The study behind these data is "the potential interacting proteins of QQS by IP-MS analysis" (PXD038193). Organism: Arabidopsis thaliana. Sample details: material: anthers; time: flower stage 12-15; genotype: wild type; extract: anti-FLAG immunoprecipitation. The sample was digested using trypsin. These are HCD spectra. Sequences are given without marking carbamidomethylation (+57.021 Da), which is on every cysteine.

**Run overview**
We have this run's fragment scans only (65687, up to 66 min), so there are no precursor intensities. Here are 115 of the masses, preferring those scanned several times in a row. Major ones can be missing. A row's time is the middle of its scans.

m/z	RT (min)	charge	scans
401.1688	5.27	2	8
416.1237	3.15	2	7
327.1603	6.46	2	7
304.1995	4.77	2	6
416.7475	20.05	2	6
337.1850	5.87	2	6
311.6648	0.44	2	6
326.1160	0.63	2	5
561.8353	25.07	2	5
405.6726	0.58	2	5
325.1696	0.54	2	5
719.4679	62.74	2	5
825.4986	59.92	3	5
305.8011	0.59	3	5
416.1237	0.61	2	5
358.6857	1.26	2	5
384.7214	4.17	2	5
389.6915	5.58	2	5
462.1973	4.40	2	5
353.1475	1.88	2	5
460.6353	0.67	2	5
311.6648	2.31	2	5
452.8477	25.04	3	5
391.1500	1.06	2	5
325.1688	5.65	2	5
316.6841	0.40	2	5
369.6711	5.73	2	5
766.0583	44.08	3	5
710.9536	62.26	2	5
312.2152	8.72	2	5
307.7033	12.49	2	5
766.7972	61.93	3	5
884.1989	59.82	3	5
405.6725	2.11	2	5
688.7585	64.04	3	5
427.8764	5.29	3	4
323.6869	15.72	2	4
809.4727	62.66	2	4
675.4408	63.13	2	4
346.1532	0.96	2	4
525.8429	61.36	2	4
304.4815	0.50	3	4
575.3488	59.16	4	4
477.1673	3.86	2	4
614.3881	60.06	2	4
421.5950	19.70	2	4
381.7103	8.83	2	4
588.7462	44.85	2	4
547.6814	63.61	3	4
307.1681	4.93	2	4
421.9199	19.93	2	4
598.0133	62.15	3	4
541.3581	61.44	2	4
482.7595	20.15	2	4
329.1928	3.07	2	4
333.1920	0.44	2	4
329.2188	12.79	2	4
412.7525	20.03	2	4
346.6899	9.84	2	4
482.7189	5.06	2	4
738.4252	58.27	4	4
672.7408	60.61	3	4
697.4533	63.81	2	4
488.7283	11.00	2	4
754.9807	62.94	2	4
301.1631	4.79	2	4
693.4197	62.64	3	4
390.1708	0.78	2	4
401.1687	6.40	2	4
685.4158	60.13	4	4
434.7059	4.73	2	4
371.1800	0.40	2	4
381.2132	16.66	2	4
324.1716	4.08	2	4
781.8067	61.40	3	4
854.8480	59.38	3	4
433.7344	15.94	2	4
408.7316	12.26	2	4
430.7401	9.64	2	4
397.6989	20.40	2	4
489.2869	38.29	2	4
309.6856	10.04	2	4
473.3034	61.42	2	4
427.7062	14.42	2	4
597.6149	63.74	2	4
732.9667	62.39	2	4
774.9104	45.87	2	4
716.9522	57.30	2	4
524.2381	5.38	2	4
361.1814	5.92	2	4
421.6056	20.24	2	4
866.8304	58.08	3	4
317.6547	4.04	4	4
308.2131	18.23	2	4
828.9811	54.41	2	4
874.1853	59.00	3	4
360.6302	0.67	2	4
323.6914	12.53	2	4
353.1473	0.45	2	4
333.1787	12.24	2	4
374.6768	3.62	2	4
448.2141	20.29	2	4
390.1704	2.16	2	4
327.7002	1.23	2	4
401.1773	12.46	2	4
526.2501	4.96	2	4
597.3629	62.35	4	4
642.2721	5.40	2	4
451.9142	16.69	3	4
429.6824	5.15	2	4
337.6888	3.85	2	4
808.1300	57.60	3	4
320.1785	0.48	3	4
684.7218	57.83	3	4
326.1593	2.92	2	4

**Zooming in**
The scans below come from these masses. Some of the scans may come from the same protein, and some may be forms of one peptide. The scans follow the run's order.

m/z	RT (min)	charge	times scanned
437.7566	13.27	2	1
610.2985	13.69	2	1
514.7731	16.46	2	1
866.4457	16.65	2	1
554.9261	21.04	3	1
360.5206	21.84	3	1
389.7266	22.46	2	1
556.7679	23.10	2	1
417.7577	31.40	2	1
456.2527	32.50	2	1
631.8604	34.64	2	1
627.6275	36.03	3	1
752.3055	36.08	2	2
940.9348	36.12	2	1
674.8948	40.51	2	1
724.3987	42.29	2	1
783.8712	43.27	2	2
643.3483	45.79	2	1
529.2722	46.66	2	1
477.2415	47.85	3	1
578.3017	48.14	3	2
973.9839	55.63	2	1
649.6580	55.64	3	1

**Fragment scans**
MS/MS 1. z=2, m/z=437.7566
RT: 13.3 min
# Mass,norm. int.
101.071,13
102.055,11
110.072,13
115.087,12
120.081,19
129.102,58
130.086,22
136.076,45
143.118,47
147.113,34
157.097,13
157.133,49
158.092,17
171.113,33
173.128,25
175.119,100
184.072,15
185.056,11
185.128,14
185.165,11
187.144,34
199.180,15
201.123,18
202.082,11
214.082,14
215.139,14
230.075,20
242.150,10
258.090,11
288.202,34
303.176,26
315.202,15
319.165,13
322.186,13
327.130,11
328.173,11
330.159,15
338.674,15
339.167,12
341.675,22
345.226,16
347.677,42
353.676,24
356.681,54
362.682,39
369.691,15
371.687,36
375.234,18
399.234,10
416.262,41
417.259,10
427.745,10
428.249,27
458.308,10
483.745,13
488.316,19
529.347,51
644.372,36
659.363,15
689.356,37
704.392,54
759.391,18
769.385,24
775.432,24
Fragment assignments: y1 +R 175.119 | y3 +IS 375.234 | y4 +I 488.316 | y6 +SE 704.392 | y7 +A 775.432 | b2 +VA 171.113 | y1-NH3 158.092 | a2 143.118 | imm E 102.055
Shortlist:
1. VASEIISR	good
Source protein: Alpha-humulene/(-)-(E)-beta-caryophyllene synthase (TPS21, Q84UU4)

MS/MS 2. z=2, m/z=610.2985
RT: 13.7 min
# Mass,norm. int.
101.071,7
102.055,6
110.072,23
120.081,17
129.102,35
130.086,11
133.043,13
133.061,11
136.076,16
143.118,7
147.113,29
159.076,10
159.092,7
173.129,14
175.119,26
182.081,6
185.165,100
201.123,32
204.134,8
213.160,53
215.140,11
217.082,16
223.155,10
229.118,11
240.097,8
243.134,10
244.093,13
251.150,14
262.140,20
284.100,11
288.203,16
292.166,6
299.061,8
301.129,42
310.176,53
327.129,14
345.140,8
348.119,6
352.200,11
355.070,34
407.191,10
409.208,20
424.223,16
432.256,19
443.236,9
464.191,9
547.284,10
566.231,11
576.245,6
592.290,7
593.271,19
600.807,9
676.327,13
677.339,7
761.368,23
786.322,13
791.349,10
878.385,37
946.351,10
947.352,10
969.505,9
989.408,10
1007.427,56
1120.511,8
Fragment assignments: y1 +R 175.119 | y2 +L 288.203 | y4 +SG 432.256 | y5 +D 547.284 | y6 +E 676.327 | y7 +D 791.349 | y8 +S 878.385 | y9 +E 1007.427 | y10 +L 1120.511 | b2 +VL 213.160 | y9-H2O 989.408 | a2 185.165 | imm E 102.055
Shortlist:
1. VLESDEDSGLR	good
Source protein: hypothetical protein (AT9943_LOCUS9372, A0A7G2EHY1)

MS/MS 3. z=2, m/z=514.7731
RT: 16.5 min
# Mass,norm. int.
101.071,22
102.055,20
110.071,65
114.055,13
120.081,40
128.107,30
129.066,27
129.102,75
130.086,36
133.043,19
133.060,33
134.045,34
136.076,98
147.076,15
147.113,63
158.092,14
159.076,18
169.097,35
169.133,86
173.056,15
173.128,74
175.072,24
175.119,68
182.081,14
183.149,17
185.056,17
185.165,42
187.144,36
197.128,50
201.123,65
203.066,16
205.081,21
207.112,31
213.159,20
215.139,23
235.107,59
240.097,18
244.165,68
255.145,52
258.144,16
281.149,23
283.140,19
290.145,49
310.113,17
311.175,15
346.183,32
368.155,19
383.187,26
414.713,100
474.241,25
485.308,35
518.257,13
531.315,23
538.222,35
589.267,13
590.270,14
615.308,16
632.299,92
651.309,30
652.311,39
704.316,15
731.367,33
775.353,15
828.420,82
Fragment assignments: y1 +R 175.119 | y2 +D 290.145 | y4 +ID 518.257 | y5 +N 632.299 | y6 +V 731.367 | y7 +P 828.420 | y7++ 414.713 | b2 +VT 201.123 | y1-NH3 158.092 | a2 173.128
Shortlist:
1. VTPVNIDDR	firm
Source protein: Protein CLP1 homolog (CLPS3, Q9SR06)

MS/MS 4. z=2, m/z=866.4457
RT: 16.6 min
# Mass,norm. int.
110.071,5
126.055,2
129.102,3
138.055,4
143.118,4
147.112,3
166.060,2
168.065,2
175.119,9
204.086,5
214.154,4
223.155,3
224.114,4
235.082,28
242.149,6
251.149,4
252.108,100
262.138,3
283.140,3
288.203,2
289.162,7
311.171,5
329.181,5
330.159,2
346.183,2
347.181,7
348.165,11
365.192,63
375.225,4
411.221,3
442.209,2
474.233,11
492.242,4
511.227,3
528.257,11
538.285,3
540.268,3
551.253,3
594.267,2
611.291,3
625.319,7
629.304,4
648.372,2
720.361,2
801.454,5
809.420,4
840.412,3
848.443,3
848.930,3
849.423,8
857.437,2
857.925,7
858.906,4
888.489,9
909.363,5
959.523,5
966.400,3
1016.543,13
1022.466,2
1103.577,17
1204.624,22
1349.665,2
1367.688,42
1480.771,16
Fragment assignments: y1 +R 175.119 | y2 +I 288.203 | y8 801.454 | y9 +S 888.489 | y10 +A 959.523 | y11 +G 1016.543 | y12 +S 1103.577 | y13 +T 1204.624 | y14 +Y 1367.688 | y15 +I 1480.771 | y16++ +H 809.420 | b2 +NH 252.108 | b3 +I 365.192 | b4 +Y 528.257 | b5 +T 629.304 | y14-H2O 1349.665 | b2-NH3 235.082 | b3-H2O 347.181 | b3-NH3 348.165 | b4-NH3 511.227 | b5-H2O 611.291 | a2 224.114 | precursor-H2O++ 857.437 | precursor-NH3++ 857.925 | int. HI-CO 223.155 | int. AAV 242.149 | int. HI 251.149 | imm H 110.071
Shortlist:
1. NHIYTSGASGTNAAVIR	firm
Source protein: hypothetical protein (AT9943_LOCUS9372, A0A7G2EHY1)

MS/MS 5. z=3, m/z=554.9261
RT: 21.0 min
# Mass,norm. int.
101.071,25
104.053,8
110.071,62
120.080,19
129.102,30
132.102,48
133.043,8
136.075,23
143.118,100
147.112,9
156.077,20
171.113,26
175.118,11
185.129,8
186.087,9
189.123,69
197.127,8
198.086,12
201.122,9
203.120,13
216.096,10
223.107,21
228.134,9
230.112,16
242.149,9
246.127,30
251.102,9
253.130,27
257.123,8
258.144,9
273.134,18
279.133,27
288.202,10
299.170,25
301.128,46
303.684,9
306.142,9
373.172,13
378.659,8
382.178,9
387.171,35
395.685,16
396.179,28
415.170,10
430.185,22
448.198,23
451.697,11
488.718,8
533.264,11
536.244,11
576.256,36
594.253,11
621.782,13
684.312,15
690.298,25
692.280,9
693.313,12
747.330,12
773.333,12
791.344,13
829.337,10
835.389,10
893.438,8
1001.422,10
Fragment assignments: y1 +R 175.118 | y6 692.280 | y7 +H 829.337 | y7++ 415.170 | y9 +AT 1001.422 | y12++ +AAV 621.782 | b2 +GI 171.113 | b3 +S 258.144 | a2 143.118 | int. AAV 242.149 | int. YAA 306.142 | imm H 110.071 | imm C(cam) 133.043 | imm Y 136.075
Shortlist:
1. GISYAAVATHADNCGR	good
Source protein: Protein VACUOLELESS1 (VCL1, Q93VQ0)

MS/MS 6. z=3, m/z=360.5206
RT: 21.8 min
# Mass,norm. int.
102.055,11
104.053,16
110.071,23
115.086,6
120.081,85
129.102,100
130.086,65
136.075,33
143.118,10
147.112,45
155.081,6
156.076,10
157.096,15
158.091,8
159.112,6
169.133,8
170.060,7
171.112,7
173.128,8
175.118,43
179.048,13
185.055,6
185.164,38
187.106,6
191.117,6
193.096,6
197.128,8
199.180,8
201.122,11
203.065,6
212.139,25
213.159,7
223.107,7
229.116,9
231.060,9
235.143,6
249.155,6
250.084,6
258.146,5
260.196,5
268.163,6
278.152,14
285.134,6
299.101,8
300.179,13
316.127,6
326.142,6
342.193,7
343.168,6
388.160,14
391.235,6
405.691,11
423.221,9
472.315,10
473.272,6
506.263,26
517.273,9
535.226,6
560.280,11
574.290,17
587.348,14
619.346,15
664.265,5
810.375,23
Fragment assignments: y1 +K 147.112 | y3 +FE 423.221 | y4 +H 560.280 | y6 +SY 810.375 | y6++ 405.691 | b2 +LG 171.112 | y1-H2O 129.102 | y1-NH3 130.086 | y2-H2O 258.146 | a2 143.118 | int. SYH 388.160 | int. SYHF 535.226 | imm E 102.055 | imm H 110.071 | imm F 120.081 | imm Y 136.075
Shortlist:
1. LGVSYHFEK	firm
Source protein: Alpha-humulene/(-)-(E)-beta-caryophyllene synthase (TPS21, Q84UU4)

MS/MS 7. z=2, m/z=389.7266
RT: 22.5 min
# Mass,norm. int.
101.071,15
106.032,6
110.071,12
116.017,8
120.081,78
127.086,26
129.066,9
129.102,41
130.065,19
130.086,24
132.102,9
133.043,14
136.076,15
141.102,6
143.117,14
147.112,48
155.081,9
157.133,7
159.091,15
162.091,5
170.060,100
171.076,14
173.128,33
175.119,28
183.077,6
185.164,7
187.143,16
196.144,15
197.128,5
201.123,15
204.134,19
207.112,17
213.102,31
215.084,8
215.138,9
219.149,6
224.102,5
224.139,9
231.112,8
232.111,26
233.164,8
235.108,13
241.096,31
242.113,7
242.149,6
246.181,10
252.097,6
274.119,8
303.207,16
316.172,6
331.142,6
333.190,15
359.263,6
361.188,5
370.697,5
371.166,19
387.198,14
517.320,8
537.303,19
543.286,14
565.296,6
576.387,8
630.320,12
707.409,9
Fragment assignments: y1 +K 147.112 | y2 +G 204.134 | y5 +SFV 537.303 | y7 +GL 707.409 | b2 +AG 129.066 | b3 +L 242.149 | y1-H2O 129.102 | y1-NH3 130.086 | b3-H2O 224.139 | a2 101.071 | imm F 120.081
Shortlist:
1. AGLSFVGK	firm
Source protein: CTP synthase (C24_LOCUS12424, A0A5S9XBQ0)

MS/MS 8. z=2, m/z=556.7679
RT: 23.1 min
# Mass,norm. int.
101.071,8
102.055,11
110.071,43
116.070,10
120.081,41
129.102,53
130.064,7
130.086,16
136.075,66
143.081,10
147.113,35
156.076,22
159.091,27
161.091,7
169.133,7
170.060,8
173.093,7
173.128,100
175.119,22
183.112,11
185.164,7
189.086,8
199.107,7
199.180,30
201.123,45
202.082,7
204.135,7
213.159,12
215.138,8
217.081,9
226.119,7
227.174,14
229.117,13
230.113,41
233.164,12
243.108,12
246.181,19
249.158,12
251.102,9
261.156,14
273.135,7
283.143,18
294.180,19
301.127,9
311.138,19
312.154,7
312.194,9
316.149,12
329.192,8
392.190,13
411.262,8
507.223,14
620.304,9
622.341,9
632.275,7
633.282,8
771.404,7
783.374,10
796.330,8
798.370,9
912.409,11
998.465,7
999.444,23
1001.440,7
Fragment assignments: y1 +K 147.113 | y2 +N 261.156 | y3 +M 392.190 | y4 +D 507.223 | y5 +L 620.304 | y6 +Y 783.374 | y7 +E 912.409 | y8 +S 999.444 | b2 +IS 201.123 | y1-H2O 129.102 | y1-NH3 130.086 | b2-H2O 183.112 | b3-H2O 312.154 | a2 173.128 | imm E 102.055 | imm Y 136.075
Shortlist:
1. ISEYLDMNK	firm
Source protein: Protein VACUOLELESS1 (VCL1, Q93VQ0)

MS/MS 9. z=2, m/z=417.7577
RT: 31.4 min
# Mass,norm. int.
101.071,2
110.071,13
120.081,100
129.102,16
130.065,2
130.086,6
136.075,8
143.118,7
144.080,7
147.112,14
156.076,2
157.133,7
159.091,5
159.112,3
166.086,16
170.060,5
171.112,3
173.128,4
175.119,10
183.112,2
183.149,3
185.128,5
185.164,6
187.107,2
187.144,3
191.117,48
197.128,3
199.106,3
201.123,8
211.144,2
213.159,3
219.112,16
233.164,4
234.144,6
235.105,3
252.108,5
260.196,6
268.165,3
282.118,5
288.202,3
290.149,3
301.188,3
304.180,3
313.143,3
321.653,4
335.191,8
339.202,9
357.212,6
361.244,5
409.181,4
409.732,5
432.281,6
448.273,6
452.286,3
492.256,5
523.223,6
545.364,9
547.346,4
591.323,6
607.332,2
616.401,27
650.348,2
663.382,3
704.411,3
Fragment assignments: y1 +K 147.112 | y2 +I 260.196 | y3 +T 361.244 | y4 +A 432.281 | y5 +L 545.364 | y6 +A 616.401 | b2 +AF 219.112 | b3 +A 290.149 | y1-H2O 129.102 | y1-NH3 130.086 | a2 191.117 | int. AL-CO 157.133 | int. AL 185.128 | int. ALAT 357.212 | imm F 120.081
Shortlist:
1. AFALATIK	firm
Source protein: Protein VACUOLELESS1 (VCL1, Q93VQ0)

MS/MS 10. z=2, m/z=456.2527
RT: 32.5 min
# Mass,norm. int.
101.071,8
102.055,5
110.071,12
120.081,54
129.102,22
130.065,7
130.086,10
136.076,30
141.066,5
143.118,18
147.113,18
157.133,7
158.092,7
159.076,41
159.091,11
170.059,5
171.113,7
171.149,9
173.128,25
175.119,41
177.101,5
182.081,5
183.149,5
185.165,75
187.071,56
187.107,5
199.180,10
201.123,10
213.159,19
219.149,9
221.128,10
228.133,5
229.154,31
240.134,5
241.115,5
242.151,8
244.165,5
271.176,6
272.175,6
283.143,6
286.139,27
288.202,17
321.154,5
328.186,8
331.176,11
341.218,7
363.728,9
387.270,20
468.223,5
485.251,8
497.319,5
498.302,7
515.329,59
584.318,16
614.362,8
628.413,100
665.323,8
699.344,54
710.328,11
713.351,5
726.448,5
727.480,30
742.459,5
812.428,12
Fragment assignments: y1 +R 175.119 | y3 +FY 485.251 | y4 +V 584.318 | y5 +D 699.344 | y6 +I 812.428 | b2 +VI 213.159 | b3 +D 328.186 | y1-NH3 158.092 | y2-NH3 321.154 | y3-NH3 468.223 | a2 185.165 | imm F 120.081 | imm Y 136.076
Shortlist:
1. VIDVFYR	firm
Source protein: Alpha-humulene/(-)-(E)-beta-caryophyllene synthase (TPS21, Q84UU4)

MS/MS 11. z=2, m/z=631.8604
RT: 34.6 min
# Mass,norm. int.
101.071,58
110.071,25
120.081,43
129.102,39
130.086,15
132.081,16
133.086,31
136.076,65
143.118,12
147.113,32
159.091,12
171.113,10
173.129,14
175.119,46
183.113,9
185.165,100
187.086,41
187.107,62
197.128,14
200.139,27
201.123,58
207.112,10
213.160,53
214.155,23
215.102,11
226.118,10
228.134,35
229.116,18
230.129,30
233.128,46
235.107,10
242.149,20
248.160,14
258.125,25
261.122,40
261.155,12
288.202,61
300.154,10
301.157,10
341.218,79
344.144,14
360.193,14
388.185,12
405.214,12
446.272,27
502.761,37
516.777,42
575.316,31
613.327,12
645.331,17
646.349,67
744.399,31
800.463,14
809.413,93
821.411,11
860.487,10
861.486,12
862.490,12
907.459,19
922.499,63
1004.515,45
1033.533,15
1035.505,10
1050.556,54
Fragment assignments: y1 +R 175.119 | y2 +L 288.202 | y4 +SA 446.272 | y5 +E 575.316 | y6 +A 646.349 | y7 +Y 809.413 | y7++ 405.214 | y8 +L 922.499 | y9 +Q 1050.556 | b2 +IV 213.160 | b3 +Q 341.218 | y9-NH3 1033.533 | y9-H2O++ 516.777 | a2 185.165 | int. VQ-CO 200.139 | int. YA-CO 207.112 | int. QL-CO 214.155 | int. VQ 228.134 | int. YA 235.107 | int. QL 242.149 | imm Q 101.071 | imm Y 136.076
Shortlist:
1. IVQLYAESALR	firm
Source protein: Protein VACUOLELESS1 (VCL1, Q93VQ0)

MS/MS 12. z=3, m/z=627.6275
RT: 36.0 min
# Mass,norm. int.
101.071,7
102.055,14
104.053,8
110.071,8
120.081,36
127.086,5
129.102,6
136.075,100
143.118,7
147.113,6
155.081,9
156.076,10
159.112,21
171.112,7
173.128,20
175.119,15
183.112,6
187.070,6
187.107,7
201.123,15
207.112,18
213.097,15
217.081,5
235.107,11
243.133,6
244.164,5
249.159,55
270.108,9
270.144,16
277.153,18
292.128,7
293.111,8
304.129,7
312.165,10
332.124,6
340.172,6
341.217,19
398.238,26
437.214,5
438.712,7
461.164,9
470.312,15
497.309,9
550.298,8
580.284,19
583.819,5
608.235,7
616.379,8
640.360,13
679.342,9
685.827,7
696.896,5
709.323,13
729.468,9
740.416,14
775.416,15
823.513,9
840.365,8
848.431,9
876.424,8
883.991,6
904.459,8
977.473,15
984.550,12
Fragment assignments: y1 +R 175.119 | y5 580.284 | y6 +E 709.323 | y7 +M 840.365 | b4 437.214 | b5 +L 550.298 | b6 +E 679.342 | b6++ 340.172 | b8-H2O 876.424 | b8-H2O++ 438.712 | int. GAY 292.128 | imm Q 101.071 | imm E 102.055 | imm M 104.053 | imm H 110.071 | imm F 120.081 | imm Y 136.075
Shortlist:
1. HAVELEQSFMEGAYNR	good
Source protein: 26S proteasome non-ATPase regulatory subunit 8 homolog A (RPN12A, Q9SGW3) (or a close relative)

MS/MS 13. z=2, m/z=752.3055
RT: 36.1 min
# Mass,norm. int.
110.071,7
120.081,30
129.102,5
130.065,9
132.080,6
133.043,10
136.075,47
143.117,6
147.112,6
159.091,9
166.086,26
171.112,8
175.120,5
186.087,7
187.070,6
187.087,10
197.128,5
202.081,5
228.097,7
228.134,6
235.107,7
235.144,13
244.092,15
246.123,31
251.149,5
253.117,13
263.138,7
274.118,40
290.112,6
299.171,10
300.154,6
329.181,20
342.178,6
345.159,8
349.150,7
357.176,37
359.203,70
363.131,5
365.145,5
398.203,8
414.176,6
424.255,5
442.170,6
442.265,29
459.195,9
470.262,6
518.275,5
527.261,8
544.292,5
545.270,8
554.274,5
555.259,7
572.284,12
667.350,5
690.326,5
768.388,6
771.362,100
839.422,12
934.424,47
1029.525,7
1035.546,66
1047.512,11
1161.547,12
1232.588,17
Fragment assignments: -
Shortlist: unidentified

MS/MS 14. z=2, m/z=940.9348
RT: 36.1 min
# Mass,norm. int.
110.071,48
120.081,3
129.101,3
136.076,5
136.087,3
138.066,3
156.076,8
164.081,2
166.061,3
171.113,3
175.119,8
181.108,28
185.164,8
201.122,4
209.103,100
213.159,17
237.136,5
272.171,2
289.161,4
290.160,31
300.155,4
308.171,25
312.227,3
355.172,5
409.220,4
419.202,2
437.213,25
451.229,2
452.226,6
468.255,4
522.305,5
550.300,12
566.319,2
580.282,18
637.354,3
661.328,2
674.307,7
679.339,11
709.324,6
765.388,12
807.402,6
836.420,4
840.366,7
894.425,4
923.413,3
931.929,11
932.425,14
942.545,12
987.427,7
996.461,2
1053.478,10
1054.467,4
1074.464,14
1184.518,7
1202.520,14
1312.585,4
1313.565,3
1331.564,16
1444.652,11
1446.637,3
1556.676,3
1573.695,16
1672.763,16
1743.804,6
Same neutral mass as scan 12, in a different charge state and at about the same time. Shared peaks include that scan's b4, b5, b6, y1, y5, y6 and y7.
Fragment assignments: y1 +R 175.119 | y2 +N 289.161 | y3 +Y 452.226 | y5 +GA 580.282 | y6 +E 709.324 | y7 +M 840.366 | y8 +F 987.427 | y9 +S 1074.464 | y10 +Q 1202.520 | y11 +E 1331.564 | y12 +L 1444.652 | y13 +E 1573.695 | y14 +V 1672.763 | y15 +A 1743.804 | b2 +HA 209.103 | b3 +V 308.171 | b4 +E 437.213 | b5 +L 550.300 | b6 +E 679.339 | b7 +Q 807.402 | b8 +S 894.425 | y10-H2O 1184.518 | y11-H2O 1313.565 | y13-NH3 1556.676 | b3-H2O 290.160 | b4-H2O 419.202 | b6-H2O 661.328 | a2 181.108 | a4 409.220 | a5 522.305 | precursor-H2O++ 931.929 | precursor-NH3++ 932.425 | int. AV 171.113 | int. AVE 300.155 | imm H 110.071 | imm F 120.081 | imm Y 136.076
Shortlist:
1. HAVELEQSFMEGAYNR	firm
Source protein: 26S proteasome non-ATPase regulatory subunit 8 homolog A (RPN12A, Q9SGW3) (or a close relative)

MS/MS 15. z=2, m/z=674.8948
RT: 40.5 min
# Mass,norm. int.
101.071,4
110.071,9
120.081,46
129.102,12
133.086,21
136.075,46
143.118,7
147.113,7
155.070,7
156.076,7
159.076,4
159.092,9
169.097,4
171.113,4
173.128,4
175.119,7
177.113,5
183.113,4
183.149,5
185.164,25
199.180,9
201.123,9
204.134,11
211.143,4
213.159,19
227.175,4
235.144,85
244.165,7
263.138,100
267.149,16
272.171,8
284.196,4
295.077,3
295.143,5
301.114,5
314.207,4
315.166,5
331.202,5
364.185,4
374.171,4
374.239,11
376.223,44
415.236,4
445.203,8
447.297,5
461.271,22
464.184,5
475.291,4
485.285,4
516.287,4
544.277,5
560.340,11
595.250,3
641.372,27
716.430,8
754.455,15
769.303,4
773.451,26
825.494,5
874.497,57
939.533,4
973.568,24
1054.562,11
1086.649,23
Fragment assignments: y1 +K 147.113 | y2 +G 204.134 | y4 +GL 374.239 | y5 +S 461.271 | y6 +V 560.340 | y8 +GV 716.430 | y9 +G 773.451 | y10 +T 874.497 | y11 +V 973.568 | y12 +L 1086.649 | b2 +YV 263.138 | b3 +L 376.223 | b4 +V 475.291 | y1-H2O 129.102 | a2 235.144 | a4 447.297 | int. GL-CO 143.118 | int. TG 159.076 | int. GL 171.113 | int. VT-CO 173.128 | int. VT-H2O 183.113 | int. VL-CO 185.164 | int. VT 201.123 | int. VL 213.159 | int. LVT 314.207 | int. VTGG 315.166 | imm Y 136.075
Shortlist:
1. YVLVTGGVVSGLGK	firm
Source protein: CTP synthase (C24_LOCUS12424, A0A5S9XBQ0)
Further peaks fit a co-eluting peptide: FFDNAIGVNVPR (2+, m/z 674.85): y1 175.119 | y2 272.171 | b2 295.143 | y4 485.285 | b5 595.250 | y6 641.372 | y7 754.455 | y8 825.494 | y9 939.533 | y10 1054.562

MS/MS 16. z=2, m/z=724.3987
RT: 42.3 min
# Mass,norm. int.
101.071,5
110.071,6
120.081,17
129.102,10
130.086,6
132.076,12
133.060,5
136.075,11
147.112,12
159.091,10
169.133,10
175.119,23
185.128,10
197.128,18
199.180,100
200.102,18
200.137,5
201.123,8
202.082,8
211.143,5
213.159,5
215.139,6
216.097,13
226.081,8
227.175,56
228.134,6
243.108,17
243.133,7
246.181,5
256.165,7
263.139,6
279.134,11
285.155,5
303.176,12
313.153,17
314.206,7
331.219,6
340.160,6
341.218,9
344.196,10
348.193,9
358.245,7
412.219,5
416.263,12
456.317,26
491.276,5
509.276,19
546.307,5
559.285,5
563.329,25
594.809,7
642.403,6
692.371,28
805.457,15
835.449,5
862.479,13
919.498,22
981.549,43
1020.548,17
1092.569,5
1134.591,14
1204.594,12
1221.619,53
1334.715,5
Fragment assignments: y1 +R 175.119 | y2 +Q 303.176 | y3 +L 416.263 | y4 +F 563.329 | y5 +E 692.371 | y6 +L 805.457 | y7 +N 919.498 | y8 +T 1020.548 | y9 +N 1134.591 | y10 +S 1221.619 | y11 +L 1334.715 | b2 +IL 227.175 | b3 +S 314.206 | y4-NH3 546.307 | y9-NH3++ 559.285 | y10-NH3 1204.594 | a2 199.180 | int. LS 201.123 | int. SN 202.082 | int. LE-CO 215.139 | int. NT 216.097 | int. NL 228.134 | int. LE 243.133 | imm Q 101.071 | imm F 120.081
Shortlist:
1. ILSNTNLEFLQR	firm
Source protein: Protein VACUOLELESS1 (VCL1, Q93VQ0)

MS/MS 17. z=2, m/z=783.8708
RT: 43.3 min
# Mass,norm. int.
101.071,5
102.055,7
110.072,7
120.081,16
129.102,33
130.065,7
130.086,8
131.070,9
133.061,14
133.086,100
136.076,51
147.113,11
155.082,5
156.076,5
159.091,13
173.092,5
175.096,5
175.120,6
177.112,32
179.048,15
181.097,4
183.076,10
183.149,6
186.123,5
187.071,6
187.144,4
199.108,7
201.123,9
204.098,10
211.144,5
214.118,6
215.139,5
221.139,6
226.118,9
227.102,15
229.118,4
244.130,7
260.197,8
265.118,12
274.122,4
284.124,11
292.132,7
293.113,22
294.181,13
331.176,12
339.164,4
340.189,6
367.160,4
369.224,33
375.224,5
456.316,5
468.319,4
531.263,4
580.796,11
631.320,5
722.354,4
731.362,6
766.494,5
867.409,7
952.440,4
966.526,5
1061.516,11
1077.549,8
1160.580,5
Fragment assignments: y1 +K 147.113 | y9 1061.516 | y9++ 531.263 | b2 +YE 293.113 | y1-H2O 129.102 | y1-NH3 130.086 | a2 265.118 | imm E 102.055 | imm Y 136.076
Shortlist:
1. YEVNPDMISEIEK	good
Source protein: CTP synthase (C24_LOCUS12424, A0A5S9XBQ0)

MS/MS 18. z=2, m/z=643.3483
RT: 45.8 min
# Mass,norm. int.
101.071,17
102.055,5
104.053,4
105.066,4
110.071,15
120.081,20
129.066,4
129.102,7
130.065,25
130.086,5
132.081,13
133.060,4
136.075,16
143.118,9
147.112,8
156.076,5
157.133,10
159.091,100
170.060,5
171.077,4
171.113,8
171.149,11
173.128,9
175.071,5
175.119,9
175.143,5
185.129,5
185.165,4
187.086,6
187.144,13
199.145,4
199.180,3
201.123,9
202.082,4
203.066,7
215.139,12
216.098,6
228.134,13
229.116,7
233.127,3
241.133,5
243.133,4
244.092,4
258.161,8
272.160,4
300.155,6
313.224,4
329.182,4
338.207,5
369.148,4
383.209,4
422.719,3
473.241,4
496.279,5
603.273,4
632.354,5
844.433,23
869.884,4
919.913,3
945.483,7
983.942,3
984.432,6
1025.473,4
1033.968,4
Fragment assignments: y1 +R 175.119 | y5 632.354 | y7 +PD 844.433 | y7++ 422.719 | y8 +T 945.483 | y8++ 473.241 | b2 +GL 171.113 | b3 +G 228.134 | a2 143.118
Shortlist:
1. GLGLTPDILACR	good
Source protein: a variant or close relative of CTP synthase (C24_LOCUS12424, A0A5S9XBQ0)

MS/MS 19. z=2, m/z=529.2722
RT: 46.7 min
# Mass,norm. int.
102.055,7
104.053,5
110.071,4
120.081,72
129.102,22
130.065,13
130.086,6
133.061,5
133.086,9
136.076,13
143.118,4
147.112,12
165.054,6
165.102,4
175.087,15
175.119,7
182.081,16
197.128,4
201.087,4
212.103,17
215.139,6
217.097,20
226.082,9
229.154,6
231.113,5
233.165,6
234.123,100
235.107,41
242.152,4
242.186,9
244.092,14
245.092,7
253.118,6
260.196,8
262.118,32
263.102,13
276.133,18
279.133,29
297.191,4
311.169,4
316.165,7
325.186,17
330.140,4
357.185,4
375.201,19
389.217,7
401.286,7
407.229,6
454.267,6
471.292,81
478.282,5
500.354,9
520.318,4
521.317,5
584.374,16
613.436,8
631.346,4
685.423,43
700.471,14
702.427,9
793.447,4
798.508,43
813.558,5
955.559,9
Fragment assignments: y1 +Y 182.081 | y2 +P 279.133 | y3 +K 407.229 | b2 +DF 263.102 | y3-H2O 389.217 | y5-NH3 631.346 | b2-H2O 245.092 | a2 235.107 | imm F 120.081 | imm Y 136.076
Shortlist:
1. DFFQLKPY	fair
Source protein: 26S proteasome non-ATPase regulatory subunit 8 homolog A (RPN12A, Q9SGW3), if the peptide is right

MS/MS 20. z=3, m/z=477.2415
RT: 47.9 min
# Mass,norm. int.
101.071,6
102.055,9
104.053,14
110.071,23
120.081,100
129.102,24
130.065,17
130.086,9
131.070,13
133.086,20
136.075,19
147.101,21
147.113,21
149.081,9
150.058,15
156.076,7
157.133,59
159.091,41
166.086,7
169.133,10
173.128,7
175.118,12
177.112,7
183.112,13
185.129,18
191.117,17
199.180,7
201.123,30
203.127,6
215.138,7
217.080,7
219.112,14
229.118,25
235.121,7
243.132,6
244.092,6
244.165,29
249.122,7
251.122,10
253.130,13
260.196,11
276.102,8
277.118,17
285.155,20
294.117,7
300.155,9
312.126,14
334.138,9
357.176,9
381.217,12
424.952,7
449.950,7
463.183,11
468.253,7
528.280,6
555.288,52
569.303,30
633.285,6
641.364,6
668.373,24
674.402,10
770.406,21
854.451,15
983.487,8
Fragment assignments: y1 +K 147.113 | y2 +P 244.165 | y3++ +H 191.117 | y4 +S 468.253 | y5 +S 555.288 | y6 +L 668.373 | y7 +W 854.451 | y8 +E 983.487 | b2 +LD 229.118 | b3 +A 300.155 | y1-H2O 129.102 | y1-NH3 130.086 | a2 201.123 | int. AF 219.112 | int. FE-CO 249.122 | int. FE 277.118 | int. DAF 334.138 | int. DAFE 463.183 | imm E 102.055 | imm H 110.071 | imm F 120.081 | imm W 159.091
Shortlist:
1. LDAFEWLSSHPK	firm
Source protein: Alpha-humulene/(-)-(E)-beta-caryophyllene synthase (TPS21, Q84UU4)

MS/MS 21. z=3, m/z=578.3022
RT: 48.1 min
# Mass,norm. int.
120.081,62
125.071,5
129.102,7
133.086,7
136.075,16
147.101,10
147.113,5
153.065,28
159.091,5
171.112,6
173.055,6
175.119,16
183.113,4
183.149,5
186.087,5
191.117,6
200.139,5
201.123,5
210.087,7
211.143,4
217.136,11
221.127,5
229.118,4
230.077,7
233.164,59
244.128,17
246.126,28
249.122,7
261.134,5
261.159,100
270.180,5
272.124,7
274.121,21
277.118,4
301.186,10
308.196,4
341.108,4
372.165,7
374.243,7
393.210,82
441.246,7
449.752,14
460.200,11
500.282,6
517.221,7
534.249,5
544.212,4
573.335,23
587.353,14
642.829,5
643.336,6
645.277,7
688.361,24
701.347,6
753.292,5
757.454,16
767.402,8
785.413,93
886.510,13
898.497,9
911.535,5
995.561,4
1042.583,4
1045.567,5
Fragment assignments: y1 +K 147.113 | y5 500.282 | y7 +NS 701.347 | y12++ 642.829 | b2 +FT 249.122 | b6 643.336 | y1-H2O 129.102 | y2-H2O 200.139 | y2-NH3 201.123 | a2 221.127 | imm F 120.081
Shortlist:
1. FTSLPPLFENSPNAAK	good
Source protein: 26S proteasome non-ATPase regulatory subunit 8 homolog A (RPN12A, Q9SGW3)

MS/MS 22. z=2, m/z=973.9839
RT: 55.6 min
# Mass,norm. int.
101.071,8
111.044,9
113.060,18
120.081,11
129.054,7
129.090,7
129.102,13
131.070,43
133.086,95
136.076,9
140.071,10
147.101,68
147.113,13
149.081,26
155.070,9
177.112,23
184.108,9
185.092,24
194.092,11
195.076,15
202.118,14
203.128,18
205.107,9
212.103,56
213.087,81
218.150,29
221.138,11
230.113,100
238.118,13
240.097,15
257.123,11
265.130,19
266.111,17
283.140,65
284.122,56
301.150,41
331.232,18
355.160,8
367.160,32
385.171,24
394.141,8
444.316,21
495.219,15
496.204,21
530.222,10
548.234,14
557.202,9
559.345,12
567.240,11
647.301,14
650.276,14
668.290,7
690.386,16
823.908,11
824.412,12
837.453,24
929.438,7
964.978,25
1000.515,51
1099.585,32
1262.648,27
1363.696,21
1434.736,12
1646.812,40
Fragment assignments: y1 +K 147.113 | y2 +A 218.150 | y3 +L 331.232 | y4 +L 444.316 | y5 +D 559.345 | y6 +M 690.386 | y7 +F 837.453 | y8 +Y 1000.515 | y9 +V 1099.585 | y10 +Y 1262.648 | y11 +T 1363.696 | y12 +A 1434.736 | y14 +PD 1646.812 | y14++ 823.908 | b2 +QT 230.113 | b3 +A 301.150 | y1-H2O 129.102 | b2-H2O 212.103 | b2-NH3 213.087 | b3-H2O 283.140 | b3-NH3 284.122 | b5-H2O 495.219 | b5-NH3 496.204 | b6-NH3 567.240 | b7-NH3 668.290 | b9-H2O 929.438 | a1 101.071 | a2 202.118 | precursor-H2O++ 964.978 | int. APDA 355.160 | int. TAPD 385.171 | int. FMD 394.141 | int. PDATY 548.234 | int. YFMD 557.202 | int. PDATYV 647.301 | imm F 120.081 | imm Y 136.076 | y14++ isotope 824.412
Shortlist:
1. QTAPDATYVYFMDLLAK	firm
Source protein: 26S proteasome non-ATPase regulatory subunit 8 homolog A (RPN12A, Q9SGW3)

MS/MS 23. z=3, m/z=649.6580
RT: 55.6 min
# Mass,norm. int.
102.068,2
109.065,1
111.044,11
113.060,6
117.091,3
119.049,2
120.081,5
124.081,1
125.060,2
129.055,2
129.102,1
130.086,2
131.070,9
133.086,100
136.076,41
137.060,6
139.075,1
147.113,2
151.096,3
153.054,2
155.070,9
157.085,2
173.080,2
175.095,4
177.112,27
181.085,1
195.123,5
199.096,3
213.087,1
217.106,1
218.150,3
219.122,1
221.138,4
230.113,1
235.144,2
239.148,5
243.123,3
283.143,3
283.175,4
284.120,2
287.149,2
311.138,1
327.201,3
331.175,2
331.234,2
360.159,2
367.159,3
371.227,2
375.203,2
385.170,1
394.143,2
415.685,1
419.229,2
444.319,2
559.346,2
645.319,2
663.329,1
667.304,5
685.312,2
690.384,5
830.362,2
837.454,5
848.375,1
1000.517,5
The same neutral mass as scan 22, in a different charge state and at about the same time. Recurring here: that scan's y1, y2, y3, y4, y5, y6, y7 and y8.
Fragment assignments: y1 +K 147.113 | y2 +A 218.150 | y3 +L 331.234 | y4 +L 444.319 | y5 +D 559.346 | y6 +M 690.384 | y7 +F 837.454 | y7++ 419.229 | y8 +Y 1000.517 | b2 +QT 230.113 | b7 685.312 | b8 +Y 848.375 | y1-H2O 129.102 | y1-NH3 130.086 | b2-NH3 213.087 | b3-H2O 283.143 | b3-NH3 284.120 | b7-H2O 667.304 | b8-H2O 830.362 | int. MDL 360.159 | int. TAPD 385.170 | int. FMD 394.143 | imm F 120.081 | imm Y 136.076
Shortlist:
1. QTAPDATYVYFMDLLAK	firm
Source protein: 26S proteasome non-ATPase regulatory subunit 8 homolog A (RPN12A, Q9SGW3)

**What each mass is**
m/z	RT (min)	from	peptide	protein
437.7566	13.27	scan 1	VASEIISR	TPS21
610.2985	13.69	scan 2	VLESDEDSGLR	hypothetical protein (A0A7G2EHY1)
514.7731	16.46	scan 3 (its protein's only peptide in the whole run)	VTPVNIDDR	CLPS3 (rests on one peptide)
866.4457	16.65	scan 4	NHIYTSGASGTNAAVIR	hypothetical protein (A0A7G2EHY1)
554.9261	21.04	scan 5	GISYAAVATHADNCGR	VCL1
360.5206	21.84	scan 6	LGVSYHFEK	TPS21
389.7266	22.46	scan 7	AGLSFVGK	CTP synthase (A0A5S9XBQ0)
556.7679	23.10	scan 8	ISEYLDMNK	VCL1
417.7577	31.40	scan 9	AFALATIK	VCL1
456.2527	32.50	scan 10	VIDVFYR	TPS21
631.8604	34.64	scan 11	IVQLYAESALR	VCL1
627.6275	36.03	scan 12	HAVELEQSFMEGAYNR	RPN12A (or a close relative)
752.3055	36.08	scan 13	not assigned	-
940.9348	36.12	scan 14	HAVELEQSFMEGAYNR	RPN12A (or a close relative)
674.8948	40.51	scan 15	YVLVTGGVVSGLGK	CTP synthase (A0A5S9XBQ0)
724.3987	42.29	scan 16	ILSNTNLEFLQR	VCL1
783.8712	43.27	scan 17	YEVNPDMISEIEK	CTP synthase (A0A5S9XBQ0)
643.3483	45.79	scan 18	GLGLTPDILACR	a variant or close relative of CTP synthase (A0A5S9XBQ0)
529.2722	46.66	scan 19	DFFQLKPY (uncertain)	RPN12A, if the peptide is right
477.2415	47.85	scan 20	LDAFEWLSSHPK	TPS21
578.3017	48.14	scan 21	FTSLPPLFENSPNAAK	RPN12A
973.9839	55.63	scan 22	QTAPDATYVYFMDLLAK	RPN12A
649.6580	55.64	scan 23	QTAPDATYVYFMDLLAK	RPN12A

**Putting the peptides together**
- Scans 1, 6, 10 and 20: 4 peptides of Alpha-humulene/(-)-(E)-beta-caryophyllene synthase (TPS21, Q84UU4). These scans cover residues 69-77, 421-432, 435-442 and 516-522 of its 547 residues.
- Scans 2 and 4: 2 peptides of hypothetical protein (AT9943_LOCUS9372, A0A7G2EHY1). These scans cover residues 20-30 and 101-117 of its 426 residues.
- Scans 5, 8, 9, 11 and 16: 5 peptides of Protein VACUOLELESS1 (VCL1, Q93VQ0). These scans cover residues 56-66, 334-345, 483-491, 527-542 and 753-760 of its 858 residues.
- Scans 7, 15, 17 and 18: 4 peptides of CTP synthase (C24_LOCUS12424, A0A5S9XBQ0) or of its close relatives.
- Scans 12, 14, 21, 22 and 23: 3 peptides of 26S proteasome non-ATPase regulatory subunit 8 homolog A (RPN12A, Q9SGW3). These scans cover residues 41-56, 144-159 and 165-181 of its 267 residues. 1 of the peptides could also come from a close relative. Scan 19 may belong here too.